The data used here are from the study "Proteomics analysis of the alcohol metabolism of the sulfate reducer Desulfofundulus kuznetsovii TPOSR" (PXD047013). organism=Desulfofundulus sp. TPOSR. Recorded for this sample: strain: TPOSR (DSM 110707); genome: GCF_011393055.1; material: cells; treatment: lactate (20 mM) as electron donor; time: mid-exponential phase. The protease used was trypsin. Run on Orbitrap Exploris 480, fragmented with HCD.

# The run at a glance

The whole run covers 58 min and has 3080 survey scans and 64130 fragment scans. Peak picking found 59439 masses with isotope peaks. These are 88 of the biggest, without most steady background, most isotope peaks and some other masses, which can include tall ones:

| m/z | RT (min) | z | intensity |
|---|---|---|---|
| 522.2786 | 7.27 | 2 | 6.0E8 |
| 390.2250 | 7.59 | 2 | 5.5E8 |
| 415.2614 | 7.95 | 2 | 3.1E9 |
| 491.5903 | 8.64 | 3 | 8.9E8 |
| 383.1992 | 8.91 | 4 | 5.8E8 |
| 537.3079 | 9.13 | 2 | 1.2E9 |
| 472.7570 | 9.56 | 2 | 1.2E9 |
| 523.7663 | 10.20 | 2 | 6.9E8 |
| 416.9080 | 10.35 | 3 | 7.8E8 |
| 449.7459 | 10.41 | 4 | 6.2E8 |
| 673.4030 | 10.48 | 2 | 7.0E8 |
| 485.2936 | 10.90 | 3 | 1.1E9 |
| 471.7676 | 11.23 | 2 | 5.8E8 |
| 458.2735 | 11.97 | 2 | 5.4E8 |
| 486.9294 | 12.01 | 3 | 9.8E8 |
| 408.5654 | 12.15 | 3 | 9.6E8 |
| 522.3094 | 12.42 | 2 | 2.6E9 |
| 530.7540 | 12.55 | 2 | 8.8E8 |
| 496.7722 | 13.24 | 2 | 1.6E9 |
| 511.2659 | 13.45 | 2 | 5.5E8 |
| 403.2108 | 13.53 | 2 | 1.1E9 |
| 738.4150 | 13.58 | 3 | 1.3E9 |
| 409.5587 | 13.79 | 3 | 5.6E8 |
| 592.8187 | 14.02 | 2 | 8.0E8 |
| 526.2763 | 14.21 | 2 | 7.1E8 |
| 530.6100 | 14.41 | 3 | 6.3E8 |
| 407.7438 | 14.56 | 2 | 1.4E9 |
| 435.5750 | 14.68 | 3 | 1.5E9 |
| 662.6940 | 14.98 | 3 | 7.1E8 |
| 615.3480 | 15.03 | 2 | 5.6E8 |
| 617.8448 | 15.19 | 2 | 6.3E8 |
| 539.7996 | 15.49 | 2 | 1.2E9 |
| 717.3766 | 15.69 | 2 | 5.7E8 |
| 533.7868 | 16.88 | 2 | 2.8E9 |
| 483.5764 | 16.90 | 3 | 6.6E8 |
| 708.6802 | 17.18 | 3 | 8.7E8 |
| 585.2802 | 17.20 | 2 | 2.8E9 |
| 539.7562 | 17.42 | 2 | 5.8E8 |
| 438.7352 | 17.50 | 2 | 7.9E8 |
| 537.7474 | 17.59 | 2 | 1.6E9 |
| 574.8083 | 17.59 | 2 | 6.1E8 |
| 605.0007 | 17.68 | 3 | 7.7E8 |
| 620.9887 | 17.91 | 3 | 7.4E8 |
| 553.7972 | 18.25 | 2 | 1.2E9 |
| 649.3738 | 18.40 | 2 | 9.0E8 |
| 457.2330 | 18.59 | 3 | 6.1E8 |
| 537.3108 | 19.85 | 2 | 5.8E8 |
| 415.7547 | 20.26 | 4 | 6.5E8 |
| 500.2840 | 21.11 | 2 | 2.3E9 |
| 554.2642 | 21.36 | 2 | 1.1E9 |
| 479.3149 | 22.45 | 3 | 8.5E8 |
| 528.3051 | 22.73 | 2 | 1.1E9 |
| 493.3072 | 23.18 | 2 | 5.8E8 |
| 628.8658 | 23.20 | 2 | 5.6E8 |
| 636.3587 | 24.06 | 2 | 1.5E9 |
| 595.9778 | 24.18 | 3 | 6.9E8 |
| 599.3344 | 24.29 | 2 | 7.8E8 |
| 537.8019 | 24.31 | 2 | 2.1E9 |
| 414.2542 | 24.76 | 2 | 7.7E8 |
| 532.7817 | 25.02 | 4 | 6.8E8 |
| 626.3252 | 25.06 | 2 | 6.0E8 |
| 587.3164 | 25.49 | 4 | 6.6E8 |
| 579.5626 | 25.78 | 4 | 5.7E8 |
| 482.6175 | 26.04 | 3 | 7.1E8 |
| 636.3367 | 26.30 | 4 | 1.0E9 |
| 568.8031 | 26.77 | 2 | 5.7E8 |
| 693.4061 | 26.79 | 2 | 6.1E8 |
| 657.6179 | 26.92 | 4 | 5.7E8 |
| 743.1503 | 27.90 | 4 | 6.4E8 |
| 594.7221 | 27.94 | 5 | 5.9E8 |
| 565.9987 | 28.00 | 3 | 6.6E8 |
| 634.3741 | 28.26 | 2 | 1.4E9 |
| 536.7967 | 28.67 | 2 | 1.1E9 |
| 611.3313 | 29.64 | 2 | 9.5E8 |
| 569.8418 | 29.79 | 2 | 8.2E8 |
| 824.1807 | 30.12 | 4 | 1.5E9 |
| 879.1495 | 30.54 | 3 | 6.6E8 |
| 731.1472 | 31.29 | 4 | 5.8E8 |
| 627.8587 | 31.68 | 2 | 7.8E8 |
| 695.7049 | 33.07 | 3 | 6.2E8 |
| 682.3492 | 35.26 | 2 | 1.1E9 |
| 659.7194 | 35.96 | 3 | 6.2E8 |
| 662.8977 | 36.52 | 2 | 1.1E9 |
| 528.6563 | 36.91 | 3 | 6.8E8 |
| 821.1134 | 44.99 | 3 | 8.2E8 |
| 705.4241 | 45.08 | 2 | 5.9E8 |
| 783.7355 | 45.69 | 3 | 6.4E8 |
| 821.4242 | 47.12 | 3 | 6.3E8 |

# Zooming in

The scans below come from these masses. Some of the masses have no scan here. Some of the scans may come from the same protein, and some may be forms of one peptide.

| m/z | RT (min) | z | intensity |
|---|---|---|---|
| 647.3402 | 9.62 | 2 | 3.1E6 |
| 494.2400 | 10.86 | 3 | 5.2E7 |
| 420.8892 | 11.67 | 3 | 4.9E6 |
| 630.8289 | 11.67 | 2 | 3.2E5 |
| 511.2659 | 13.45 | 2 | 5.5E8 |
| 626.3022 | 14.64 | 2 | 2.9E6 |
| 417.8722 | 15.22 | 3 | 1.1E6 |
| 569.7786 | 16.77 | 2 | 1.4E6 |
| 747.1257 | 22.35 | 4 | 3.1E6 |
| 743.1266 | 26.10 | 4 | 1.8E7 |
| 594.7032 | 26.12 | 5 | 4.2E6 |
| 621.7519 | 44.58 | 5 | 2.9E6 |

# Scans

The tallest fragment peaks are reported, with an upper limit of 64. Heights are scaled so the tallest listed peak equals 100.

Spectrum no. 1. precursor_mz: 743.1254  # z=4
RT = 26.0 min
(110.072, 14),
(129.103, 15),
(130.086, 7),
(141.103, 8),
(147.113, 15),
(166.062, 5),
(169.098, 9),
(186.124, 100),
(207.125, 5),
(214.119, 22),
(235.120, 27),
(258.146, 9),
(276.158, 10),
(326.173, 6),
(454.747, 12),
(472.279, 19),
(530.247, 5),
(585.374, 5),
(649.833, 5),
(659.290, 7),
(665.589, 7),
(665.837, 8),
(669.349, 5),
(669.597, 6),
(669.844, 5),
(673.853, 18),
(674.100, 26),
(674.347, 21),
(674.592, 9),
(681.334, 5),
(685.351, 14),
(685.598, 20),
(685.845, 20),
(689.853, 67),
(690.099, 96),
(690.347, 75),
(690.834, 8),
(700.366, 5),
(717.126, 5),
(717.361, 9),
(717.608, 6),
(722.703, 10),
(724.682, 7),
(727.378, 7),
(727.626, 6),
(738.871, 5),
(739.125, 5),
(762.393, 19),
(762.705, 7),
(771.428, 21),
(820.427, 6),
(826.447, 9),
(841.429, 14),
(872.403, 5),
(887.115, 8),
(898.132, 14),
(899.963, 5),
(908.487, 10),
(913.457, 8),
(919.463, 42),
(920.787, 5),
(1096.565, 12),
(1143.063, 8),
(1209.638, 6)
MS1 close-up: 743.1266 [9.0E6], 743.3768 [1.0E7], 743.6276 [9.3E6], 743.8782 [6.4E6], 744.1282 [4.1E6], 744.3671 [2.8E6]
Call: NVPHTGHEWLM[Oxidation]KGAWLSTHGELPVEK [99%]
Assigned peaks: imm H at 110.072 | y1-H2O+ at 129.103 | y1-NH3+ at 130.086 | y1+ at 147.113 | a2+ at 186.124 | internal PH-CO at 207.125 | b2+ at 214.119 | internal PH at 235.120 | y2-H2O+ at 258.146 | y2+ at 276.158 | internal PVE at 326.173 | y8++ at 454.747 | y4+ at 472.279 | internal PHTGH at 530.247 | internal PHTGHE at 659.290 | y23++++ at 665.589 | y23++++ isotope at 665.837 | y12-NH3++ at 689.853 | prec-NH3++++ at 738.871 | prec-NH3++++ isotope at 739.125 | y14++ at 762.393 | y7+ at 771.428 | y15++ at 826.447 | y22+++ at 841.429 | b8+ at 872.403 | y23+++ at 887.115 | y16++ at 899.963 | y8+ at 908.487 | y24+++ at 919.463 | y10+ at 1096.565

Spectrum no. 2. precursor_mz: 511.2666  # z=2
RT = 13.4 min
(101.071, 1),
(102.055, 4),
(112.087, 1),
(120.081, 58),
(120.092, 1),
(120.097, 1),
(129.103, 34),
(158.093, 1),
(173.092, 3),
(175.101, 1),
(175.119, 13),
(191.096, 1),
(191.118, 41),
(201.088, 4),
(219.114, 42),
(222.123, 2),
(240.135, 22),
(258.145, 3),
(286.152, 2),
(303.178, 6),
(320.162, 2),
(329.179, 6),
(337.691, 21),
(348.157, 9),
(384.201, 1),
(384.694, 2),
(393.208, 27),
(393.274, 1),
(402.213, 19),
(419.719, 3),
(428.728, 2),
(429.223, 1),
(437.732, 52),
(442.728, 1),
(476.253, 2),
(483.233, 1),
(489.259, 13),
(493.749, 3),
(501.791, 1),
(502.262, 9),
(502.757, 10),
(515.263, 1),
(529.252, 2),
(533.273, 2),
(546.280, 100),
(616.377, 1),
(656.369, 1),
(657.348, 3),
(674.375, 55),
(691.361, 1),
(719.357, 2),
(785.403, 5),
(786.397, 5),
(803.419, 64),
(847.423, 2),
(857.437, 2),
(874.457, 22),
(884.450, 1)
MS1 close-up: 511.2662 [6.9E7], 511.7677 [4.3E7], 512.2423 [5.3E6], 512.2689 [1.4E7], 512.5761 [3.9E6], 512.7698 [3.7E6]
Call: FAEKGWQR [99%]
Assigned peaks: imm Q at 101.071 | imm E at 102.055 | imm R-NH3 at 112.087 | imm F at 120.081 | y1-NH3+ at 158.093 | internal AE-CO at 173.092 | y1+ at 175.119 | a2+ at 191.118 | internal AE at 201.088 | b2+ at 219.114 | internal EK-H2O at 240.135 | internal EK at 258.145 | y2-NH3+ at 286.152 | y2+ at 303.178 | a3+ at 320.162 | y5-NH3++ at 329.179 | y5++ at 337.691 | b3+ at 348.157 | y6-H2O++ at 393.208 | y6++ at 402.213 | y7-H2O++ at 428.728 | y7-NH3++ at 429.223 | y7++ at 437.732 | b4+ at 476.253 | y3+ at 489.259 | prec-H2O++ at 502.262 | prec-NH3++ at 502.757 | b5-H2O+ at 515.263 | y4-NH3+ at 529.252 | b5+ at 533.273 | y4+ at 546.280 | y5-NH3+ at 657.348 | y5+ at 674.375 | a6+ at 691.361 | b6+ at 719.357 | y6-H2O+ at 785.403 | y6-NH3+ at 786.397 | y6+ at 803.419 | y7-NH3+ at 857.437 | y7+ at 874.457

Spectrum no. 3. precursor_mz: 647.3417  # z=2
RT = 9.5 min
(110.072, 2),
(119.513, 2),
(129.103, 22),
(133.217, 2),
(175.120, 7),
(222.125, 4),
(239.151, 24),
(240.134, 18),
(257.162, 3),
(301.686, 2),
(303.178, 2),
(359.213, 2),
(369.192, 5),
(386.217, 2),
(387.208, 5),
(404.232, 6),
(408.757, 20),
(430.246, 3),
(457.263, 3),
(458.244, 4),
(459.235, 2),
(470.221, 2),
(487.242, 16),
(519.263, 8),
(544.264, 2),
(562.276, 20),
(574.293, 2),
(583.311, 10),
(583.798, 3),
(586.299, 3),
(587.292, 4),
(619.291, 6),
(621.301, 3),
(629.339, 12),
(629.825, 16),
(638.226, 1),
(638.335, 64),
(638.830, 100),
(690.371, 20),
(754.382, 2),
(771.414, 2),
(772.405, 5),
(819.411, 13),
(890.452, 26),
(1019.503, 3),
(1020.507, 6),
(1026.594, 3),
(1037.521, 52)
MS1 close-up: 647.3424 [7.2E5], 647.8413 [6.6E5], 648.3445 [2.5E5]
Call: QKFAEKGW[Oxidation]QR [75%]; other [25%]
Assigned peaks: y1+ at 175.120 | b2-H2O+ at 239.151 | b2-NH3+ at 240.134 | b2+ at 257.162 | y2+ at 303.178 | b3-H2O+ at 386.217 | b3-NH3+ at 387.208 | b3+ at 404.232 | b4-NH3+ at 458.244 | y3-H2O+ at 487.242 | y8++ at 519.263 | y4-H2O+ at 544.264 | y4+ at 562.276 | y9++ at 583.311 | b5-H2O+ at 586.299 | prec-H2O++ at 638.335 | prec-NH3++ at 638.830 | y5+ at 690.371 | b7-H2O+ at 771.414 | b7-NH3+ at 772.405 | y6+ at 819.411 | y7+ at 890.452 | y8-H2O+ at 1019.503 | y8+ at 1037.521

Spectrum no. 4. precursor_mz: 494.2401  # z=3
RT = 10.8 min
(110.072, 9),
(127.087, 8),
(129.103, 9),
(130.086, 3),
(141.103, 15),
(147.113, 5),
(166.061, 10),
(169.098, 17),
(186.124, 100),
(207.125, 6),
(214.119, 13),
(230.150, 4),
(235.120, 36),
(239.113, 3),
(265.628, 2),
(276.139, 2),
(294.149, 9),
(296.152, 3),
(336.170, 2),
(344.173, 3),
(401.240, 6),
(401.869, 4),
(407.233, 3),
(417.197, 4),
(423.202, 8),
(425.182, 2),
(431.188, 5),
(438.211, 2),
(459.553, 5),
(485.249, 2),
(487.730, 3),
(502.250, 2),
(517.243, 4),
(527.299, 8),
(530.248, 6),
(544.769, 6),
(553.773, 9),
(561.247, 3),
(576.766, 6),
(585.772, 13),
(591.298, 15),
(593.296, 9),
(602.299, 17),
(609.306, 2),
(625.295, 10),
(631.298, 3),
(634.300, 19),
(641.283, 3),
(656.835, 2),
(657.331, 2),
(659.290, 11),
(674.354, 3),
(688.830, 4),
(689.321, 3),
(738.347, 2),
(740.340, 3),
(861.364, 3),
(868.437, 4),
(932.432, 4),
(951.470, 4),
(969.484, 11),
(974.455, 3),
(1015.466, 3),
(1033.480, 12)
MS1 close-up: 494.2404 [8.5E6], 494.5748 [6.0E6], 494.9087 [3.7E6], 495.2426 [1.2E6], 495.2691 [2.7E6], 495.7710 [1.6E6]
Compared with scan 1, the neutral mass is about 1488.77 Da lighter. Recurring here: scan 1's b2+ and y1+. Moved by the same mass, divided by the ion's charge: that scan's y24+++ to 423.202 (y10+++ here).
Call: NVPHTGHEW[Oxidation]LM[Oxidation]K [90%]
Assigned peaks: imm H at 110.072 | y1-H2O+ at 129.103 | y1-NH3+ at 130.086 | y1+ at 147.113 | a2+ at 186.124 | internal PH-CO at 207.125 | b2+ at 214.119 | y2-CH4SO+ at 230.150 | internal PH at 235.120 | internal HT at 239.113 | y2-H2O+ at 276.139 | y2+ at 294.149 | internal PHT at 336.170 | y3+ at 407.233 | y10+++ at 423.202 | internal TGHE at 425.182 | y6++ at 438.211 | y8++ at 517.243 | internal PHTGH at 530.248 | y9-CH4SO++ at 553.773 | y9-H2O++ at 576.766 | y9++ at 585.772 | y4-H2O+ at 591.298 | y10-CH4SO++ at 602.299 | y4+ at 609.306 | y10-H2O++ at 625.295 | y10++ at 634.300 | b11-NH3++ at 659.290 | y5-CH4SO+ at 674.354 | y5+ at 738.347 | y7-CH4SO+ at 868.437 | y7+ at 932.432 | y8-CH4SO+ at 969.484 | y8-H2O+ at 1015.466 | y8+ at 1033.480

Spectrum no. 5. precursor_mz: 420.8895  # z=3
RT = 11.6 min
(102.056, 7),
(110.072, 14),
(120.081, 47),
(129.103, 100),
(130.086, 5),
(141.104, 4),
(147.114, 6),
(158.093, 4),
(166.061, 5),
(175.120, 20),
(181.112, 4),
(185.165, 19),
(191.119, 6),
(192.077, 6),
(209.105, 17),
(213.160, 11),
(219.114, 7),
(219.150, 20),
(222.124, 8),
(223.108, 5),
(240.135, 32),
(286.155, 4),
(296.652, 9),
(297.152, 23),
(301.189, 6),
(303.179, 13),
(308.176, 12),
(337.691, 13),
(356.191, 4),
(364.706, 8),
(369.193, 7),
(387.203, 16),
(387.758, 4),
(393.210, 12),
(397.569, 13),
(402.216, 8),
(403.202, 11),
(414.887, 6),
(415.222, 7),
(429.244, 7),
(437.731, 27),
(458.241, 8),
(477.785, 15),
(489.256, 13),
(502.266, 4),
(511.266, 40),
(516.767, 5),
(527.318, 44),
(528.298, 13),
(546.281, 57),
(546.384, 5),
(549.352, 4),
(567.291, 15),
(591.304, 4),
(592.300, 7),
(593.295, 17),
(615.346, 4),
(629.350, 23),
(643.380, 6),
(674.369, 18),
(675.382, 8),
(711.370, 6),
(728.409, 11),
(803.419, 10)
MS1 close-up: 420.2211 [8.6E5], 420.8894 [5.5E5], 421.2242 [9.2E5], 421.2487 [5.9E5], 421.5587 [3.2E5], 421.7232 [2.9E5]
Against scan 2, the neutral mass is about 239.13 Da heavier. Shared peaks include scan 2's y2+, y3+, y4+, y5+, y5++, y6+, y6++ and y7++. Moved by the same mass: that scan's b2+ to 458.241 (b4+ here).
Call: [Gln->pyro-Glu]-QKFAEKGWQR [99%]
Assigned peaks: imm E at 102.056 | imm F at 120.081 | y1-NH3+ at 158.093 | y1+ at 175.120 | internal FA-CO at 191.119 | internal FA at 219.114 | b2-H2O+ at 222.124 | b2-NH3+ at 223.108 | b2+ at 240.135 | y2-NH3+ at 286.155 | y2+ at 303.179 | y5++ at 337.691 | b3-H2O+ at 369.193 | b3+ at 387.203 | y6-H2O++ at 393.210 | y6++ at 402.216 | prec-H2O+++ at 414.887 | prec-H2O+++ isotope at 415.222 | y7++ at 437.731 | b4+ at 458.241 | y3+ at 489.256 | y8-H2O++ at 502.266 | y8++ at 511.266 | y4+ at 546.281 | y5+ at 674.369 | y6+ at 803.419

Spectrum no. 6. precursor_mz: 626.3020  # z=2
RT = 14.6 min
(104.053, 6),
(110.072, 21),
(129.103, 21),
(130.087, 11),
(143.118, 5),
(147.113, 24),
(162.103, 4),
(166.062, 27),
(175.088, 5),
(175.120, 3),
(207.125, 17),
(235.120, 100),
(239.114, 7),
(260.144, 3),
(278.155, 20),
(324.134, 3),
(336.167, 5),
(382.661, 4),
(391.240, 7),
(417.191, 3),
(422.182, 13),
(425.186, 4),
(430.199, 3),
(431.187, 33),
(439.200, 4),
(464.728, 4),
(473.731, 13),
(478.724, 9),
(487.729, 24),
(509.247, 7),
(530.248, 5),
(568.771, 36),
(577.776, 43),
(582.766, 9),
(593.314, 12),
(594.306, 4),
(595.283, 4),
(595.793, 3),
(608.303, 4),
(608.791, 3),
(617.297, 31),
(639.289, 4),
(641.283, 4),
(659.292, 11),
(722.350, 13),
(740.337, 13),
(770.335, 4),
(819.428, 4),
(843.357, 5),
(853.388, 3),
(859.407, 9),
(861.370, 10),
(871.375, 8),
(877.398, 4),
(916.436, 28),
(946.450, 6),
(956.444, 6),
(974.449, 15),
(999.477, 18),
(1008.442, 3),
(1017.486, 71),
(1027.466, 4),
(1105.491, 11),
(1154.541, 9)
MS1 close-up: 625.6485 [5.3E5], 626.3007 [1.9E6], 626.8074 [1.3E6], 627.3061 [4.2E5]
Call: PHTGHEW[Oxidation]LMK [99%]
Assigned peaks: imm M at 104.053 | imm H at 110.072 | y1-H2O+ at 129.103 | y1-NH3+ at 130.087 | y1+ at 147.113 | a2+ at 207.125 | b2+ at 235.120 | internal HT at 239.114 | y2-H2O+ at 260.144 | y2+ at 278.155 | internal GHE at 324.134 | b3+ at 336.167 | y3+ at 391.240 | b7-H2O++ at 422.182 | b7++ at 431.187 | b8-H2O++ at 478.724 | b8++ at 487.729 | y8++ at 509.247 | b5+ at 530.248 | y9-H2O++ at 568.771 | y9++ at 577.776 | y4+ at 593.314 | prec-H2O++ at 617.297 | b6-H2O+ at 641.283 | b6+ at 659.292 | y5+ at 722.350 | b7-H2O+ at 843.357 | b7+ at 861.370 | y7+ at 916.436 | a8+ at 946.450 | b8-H2O+ at 956.444 | b8+ at 974.449 | y8-H2O+ at 999.477 | y8+ at 1017.486 | b9+ at 1105.491 | y9+ at 1154.541

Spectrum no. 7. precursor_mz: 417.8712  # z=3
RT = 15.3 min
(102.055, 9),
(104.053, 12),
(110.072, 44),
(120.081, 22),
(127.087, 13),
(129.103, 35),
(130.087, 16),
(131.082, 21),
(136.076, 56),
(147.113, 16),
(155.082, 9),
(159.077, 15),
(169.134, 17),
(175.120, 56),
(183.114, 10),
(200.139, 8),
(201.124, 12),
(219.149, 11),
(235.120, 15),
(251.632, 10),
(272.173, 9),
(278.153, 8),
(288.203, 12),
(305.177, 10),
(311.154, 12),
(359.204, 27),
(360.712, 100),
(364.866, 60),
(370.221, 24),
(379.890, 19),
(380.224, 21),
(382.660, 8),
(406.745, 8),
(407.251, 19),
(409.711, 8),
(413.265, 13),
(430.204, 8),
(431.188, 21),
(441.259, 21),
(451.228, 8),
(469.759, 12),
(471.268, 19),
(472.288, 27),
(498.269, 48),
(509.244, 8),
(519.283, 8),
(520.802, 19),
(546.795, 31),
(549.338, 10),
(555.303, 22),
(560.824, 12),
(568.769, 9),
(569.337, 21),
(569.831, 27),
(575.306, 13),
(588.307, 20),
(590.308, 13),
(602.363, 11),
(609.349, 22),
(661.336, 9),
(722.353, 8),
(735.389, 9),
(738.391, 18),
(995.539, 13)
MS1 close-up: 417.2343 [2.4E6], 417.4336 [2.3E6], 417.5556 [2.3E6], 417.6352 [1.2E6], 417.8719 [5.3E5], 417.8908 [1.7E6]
The same neutral mass as scan 6, in a different charge state. Recurring here: scan 6's b2+, b7++, y1+, y2+, y5+ and y8++.
Call: PHTGHEW[Oxidation]LMK [55%]; other [45%]
Assigned peaks: imm E at 102.055 | imm M at 104.053 | imm H at 110.072 | y1-H2O+ at 129.103 | y1-NH3+ at 130.087 | y1+ at 147.113 | b2+ at 235.120 | y2+ at 278.153 | y6++ at 430.204 | b7++ at 431.188 | y8++ at 509.244 | y9-H2O++ at 568.769 | y4-H2O+ at 575.306 | y5+ at 722.353

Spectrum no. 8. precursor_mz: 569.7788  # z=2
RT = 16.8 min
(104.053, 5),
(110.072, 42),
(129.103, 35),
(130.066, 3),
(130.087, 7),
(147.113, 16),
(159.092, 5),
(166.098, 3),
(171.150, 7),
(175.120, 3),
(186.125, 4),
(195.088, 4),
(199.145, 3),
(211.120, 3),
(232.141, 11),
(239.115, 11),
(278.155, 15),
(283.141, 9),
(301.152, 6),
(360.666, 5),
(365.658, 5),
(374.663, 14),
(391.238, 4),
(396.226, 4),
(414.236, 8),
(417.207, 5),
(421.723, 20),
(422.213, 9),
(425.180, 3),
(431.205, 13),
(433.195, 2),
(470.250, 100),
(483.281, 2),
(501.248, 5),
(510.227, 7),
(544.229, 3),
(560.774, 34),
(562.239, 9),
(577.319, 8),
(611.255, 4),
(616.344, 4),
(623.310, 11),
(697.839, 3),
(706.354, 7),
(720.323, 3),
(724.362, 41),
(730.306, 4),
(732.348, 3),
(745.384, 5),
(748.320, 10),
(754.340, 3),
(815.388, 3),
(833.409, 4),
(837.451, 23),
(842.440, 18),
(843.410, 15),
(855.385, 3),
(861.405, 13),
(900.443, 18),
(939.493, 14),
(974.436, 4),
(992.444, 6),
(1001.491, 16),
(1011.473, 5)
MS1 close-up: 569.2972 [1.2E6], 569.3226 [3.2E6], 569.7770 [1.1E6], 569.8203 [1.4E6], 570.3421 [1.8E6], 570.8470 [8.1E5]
Compared with scan 6, the neutral mass is about 113.05 Da lighter. Recurring here: that scan's y1+, y2+ and y3+. Moved by the same mass, divided by the ion's charge: scan 6's b7+ to 748.320 (b6+ here), b7++ to 374.663 (b6++ here), b8+ to 861.405 (b7+ here), b8++ to 431.205 (b7++ here), b9+ to 992.444 (b8+ here).
Call: HTGHEWLMK [99%]
Assigned peaks: imm M at 104.053 | imm H at 110.072 | y1-H2O+ at 129.103 | y1-NH3+ at 130.087 | y1+ at 147.113 | imm W at 159.092 | internal GH at 195.088 | a2+ at 211.120 | b2+ at 239.115 | y2+ at 278.155 | b6-H2O++ at 365.658 | b6++ at 374.663 | y3+ at 391.238 | y6++ at 422.213 | internal TGHE at 425.180 | b7++ at 431.205 | b4+ at 433.195 | y8++ at 501.248 | b5-H2O+ at 544.229 | prec-H2O++ at 560.774 | b5+ at 562.239 | y4+ at 577.319 | a6+ at 720.323 | b6-H2O+ at 730.306 | b6+ at 748.320 | a7+ at 833.409 | b7+ at 861.405 | y7+ at 900.443 | b8-H2O+ at 974.436 | b8+ at 992.444 | y8+ at 1001.491

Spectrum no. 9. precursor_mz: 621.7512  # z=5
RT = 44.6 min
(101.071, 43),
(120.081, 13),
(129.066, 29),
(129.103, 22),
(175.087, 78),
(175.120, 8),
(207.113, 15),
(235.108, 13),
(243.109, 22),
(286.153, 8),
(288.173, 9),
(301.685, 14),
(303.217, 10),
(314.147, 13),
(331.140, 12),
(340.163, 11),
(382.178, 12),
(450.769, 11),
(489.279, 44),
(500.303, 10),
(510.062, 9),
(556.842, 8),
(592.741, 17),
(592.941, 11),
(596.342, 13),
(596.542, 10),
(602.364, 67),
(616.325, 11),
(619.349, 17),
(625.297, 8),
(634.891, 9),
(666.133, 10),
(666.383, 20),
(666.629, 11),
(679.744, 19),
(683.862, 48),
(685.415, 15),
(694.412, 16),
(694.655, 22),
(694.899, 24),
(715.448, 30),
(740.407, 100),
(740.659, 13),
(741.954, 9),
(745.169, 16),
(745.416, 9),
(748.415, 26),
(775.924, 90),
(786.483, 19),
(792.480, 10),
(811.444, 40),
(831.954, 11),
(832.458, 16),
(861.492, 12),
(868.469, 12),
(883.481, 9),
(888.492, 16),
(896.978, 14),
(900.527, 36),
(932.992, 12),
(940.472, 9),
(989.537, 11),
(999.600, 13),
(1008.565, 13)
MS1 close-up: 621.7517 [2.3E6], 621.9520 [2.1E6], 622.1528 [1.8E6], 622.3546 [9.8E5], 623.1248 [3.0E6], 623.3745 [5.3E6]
Call: GAW[Oxidation]LSTHGELPVEKTLTGVLVNAIIGEKR [75%]; other [25%]
Assigned peaks: a2+ at 101.071 | b2+ at 129.066 | y1+ at 175.120 | y5++ at 301.685 | y2+ at 303.217 | b3+ at 331.140 | y8++ at 450.769 | y4+ at 489.279 | y9++ at 500.303 | y10++ at 556.842 | y5+ at 602.364 | y12++ at 634.891 | y19+++ at 679.744 | y13++ at 685.415 | y6+ at 715.448 | y14++ at 741.954 | y7+ at 786.483 | y15++ at 792.480 | y8+ at 900.527 | y9+ at 999.600

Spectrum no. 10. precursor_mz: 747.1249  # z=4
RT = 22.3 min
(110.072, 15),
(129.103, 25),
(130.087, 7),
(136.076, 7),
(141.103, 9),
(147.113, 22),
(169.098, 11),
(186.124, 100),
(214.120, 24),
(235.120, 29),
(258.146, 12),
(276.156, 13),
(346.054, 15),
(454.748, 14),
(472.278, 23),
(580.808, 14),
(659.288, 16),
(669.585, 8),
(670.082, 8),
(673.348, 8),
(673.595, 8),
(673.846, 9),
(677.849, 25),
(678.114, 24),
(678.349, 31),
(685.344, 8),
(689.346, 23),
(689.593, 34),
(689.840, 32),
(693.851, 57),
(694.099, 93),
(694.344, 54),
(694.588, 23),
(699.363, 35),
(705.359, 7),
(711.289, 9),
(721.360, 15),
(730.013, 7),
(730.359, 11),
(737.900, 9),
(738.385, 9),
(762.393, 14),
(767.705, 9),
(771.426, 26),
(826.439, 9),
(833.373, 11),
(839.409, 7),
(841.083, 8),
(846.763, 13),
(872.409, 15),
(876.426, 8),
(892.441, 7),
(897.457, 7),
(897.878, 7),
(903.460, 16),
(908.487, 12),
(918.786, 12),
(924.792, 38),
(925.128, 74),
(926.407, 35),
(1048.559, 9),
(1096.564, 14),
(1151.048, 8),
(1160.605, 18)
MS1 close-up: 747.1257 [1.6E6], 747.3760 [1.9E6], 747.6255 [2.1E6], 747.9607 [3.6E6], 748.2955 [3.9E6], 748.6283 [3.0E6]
Call: NVPHTGHEW[Oxidation]LM[Oxidation]KGAWLSTHGELPVEK [30%]; other [70%]
Assigned peaks: imm H at 110.072 | y1-H2O+ at 129.103 | y1-NH3+ at 130.087 | y1+ at 147.113 | a2+ at 186.124 | b2+ at 214.120 | y2-H2O+ at 258.146 | y2+ at 276.156 | y8++ at 454.748 | y4+ at 472.278 | b11-NH3++ at 659.288 | y23++++ at 669.585 | y24++++ at 693.851 | y24++++ isotope at 694.099 | y24++++ 2nd isotope at 694.344 | y18+++ at 705.359 | y14++ at 762.393 | y7+ at 771.426 | y15++ at 826.439 | y22+++ at 846.763 | b8+ at 872.409 | y23+++ at 892.441 | y8+ at 908.487 | y24+++ at 924.792 | y24+++ isotope at 925.128 | y10+ at 1096.564

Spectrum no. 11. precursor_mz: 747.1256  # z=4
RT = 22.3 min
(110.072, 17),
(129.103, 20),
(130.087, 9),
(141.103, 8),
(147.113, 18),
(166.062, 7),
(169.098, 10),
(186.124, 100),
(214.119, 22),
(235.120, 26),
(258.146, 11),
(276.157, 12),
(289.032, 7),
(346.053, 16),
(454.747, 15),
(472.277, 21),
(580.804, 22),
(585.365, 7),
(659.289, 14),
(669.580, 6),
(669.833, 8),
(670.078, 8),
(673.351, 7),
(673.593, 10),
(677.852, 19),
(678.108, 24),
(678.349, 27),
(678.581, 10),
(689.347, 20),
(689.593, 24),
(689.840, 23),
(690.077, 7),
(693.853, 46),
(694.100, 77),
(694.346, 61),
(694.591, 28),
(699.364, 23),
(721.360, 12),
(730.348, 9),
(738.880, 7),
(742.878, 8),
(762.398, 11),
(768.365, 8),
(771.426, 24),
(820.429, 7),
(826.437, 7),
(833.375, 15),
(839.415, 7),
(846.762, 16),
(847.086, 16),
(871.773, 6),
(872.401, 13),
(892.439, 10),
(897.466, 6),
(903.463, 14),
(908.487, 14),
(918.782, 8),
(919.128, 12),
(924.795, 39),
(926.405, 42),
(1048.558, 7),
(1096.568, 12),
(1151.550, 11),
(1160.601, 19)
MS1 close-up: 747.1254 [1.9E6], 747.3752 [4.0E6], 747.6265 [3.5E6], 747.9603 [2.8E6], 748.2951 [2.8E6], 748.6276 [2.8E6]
Against scan 1, the neutral mass is about 16.00 Da heavier. Shared peaks include scan 1's y2+, y4+, y7+, y8+, y8++, y10+, y14++ and y15++. Shifted by that mass, divided by the ion's charge: that scan's y22+++ to 846.762, y23+++ to 892.439, y23++++ to 669.580, y24+++ to 924.795.
Call: NVPHTGHEW[Oxidation]LM[Oxidation]KGAWLSTHGELPVEK [60%]; other [40%]
Assigned peaks: imm H at 110.072 | y1-H2O+ at 129.103 | y1-NH3+ at 130.087 | y1+ at 147.113 | a2+ at 186.124 | b2+ at 214.119 | y2-H2O+ at 258.146 | y2+ at 276.157 | y8++ at 454.747 | y4+ at 472.277 | y5+ at 585.365 | b11-NH3++ at 659.289 | y23++++ at 669.580 | y23++++ isotope at 669.833 | y23++++ 2nd isotope at 670.078 | prec-NH3++++ at 742.878 | y14++ at 762.398 | y7+ at 771.426 | y15++ at 826.437 | y22+++ at 846.762 | b8+ at 872.401 | y23+++ at 892.439 | y8+ at 908.487 | y24+++ at 924.795 | y10+ at 1096.568

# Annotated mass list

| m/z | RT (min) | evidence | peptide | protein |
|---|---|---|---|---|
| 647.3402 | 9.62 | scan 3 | QKFAEKGW[Oxidation]QR (uncertain) | sulfate adenylyltransferase (A0A1M6L4S9), if the peptide is right |
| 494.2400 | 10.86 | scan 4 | NVPHTGHEW[Oxidation]LM[Oxidation]K | sulfate adenylyltransferase (A0A1M6L4S9) |
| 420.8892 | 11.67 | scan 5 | [Gln->pyro-Glu]-QKFAEKGWQR | sulfate adenylyltransferase (A0A1M6L4S9) |
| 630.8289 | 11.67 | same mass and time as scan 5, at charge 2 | [Gln->pyro-Glu]-QKFAEKGWQR | sulfate adenylyltransferase (A0A1M6L4S9) |
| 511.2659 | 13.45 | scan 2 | FAEKGWQR | sulfate adenylyltransferase (A0A1M6L4S9) |
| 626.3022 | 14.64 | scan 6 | PHTGHEW[Oxidation]LMK | sulfate adenylyltransferase (A0A1M6L4S9) |
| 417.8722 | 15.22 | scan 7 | PHTGHEW[Oxidation]LMK (uncertain) | sulfate adenylyltransferase (A0A1M6L4S9), if the peptide is right |
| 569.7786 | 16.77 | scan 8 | HTGHEWLMK | sulfate adenylyltransferase (A0A1M6L4S9) |
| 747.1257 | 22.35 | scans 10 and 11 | NVPHTGHEW[Oxidation]LM[Oxidation]KGAWLSTHGELPVEK (uncertain) | sulfate adenylyltransferase (A0A1M6L4S9), if the peptide is right |
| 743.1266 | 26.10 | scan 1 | NVPHTGHEWLM[Oxidation]KGAWLSTHGELPVEK | sulfate adenylyltransferase (A0A1M6L4S9) |
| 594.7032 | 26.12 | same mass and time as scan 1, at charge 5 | NVPHTGHEWLM[Oxidation]KGAWLSTHGELPVEK | sulfate adenylyltransferase (A0A1M6L4S9) |
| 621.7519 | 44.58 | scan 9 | GAW[Oxidation]LSTHGELPVEKTLTGVLVNAIIGEKR (uncertain) | sulfate adenylyltransferase (A0A1M6L4S9), if the peptide is right |

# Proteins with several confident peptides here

- Scans 1, 2, 4, 5, 6 and 8: 6 peptides of sulfate adenylyltransferase (SAMN02745219_03055, A0A1M6L4S9, Desulfofundulus thermosubterraneus). These scans cover residues 179-188 and 196-221 of its 420 residues. Scans 3, 7, 9, 10 and 11 may belong here too.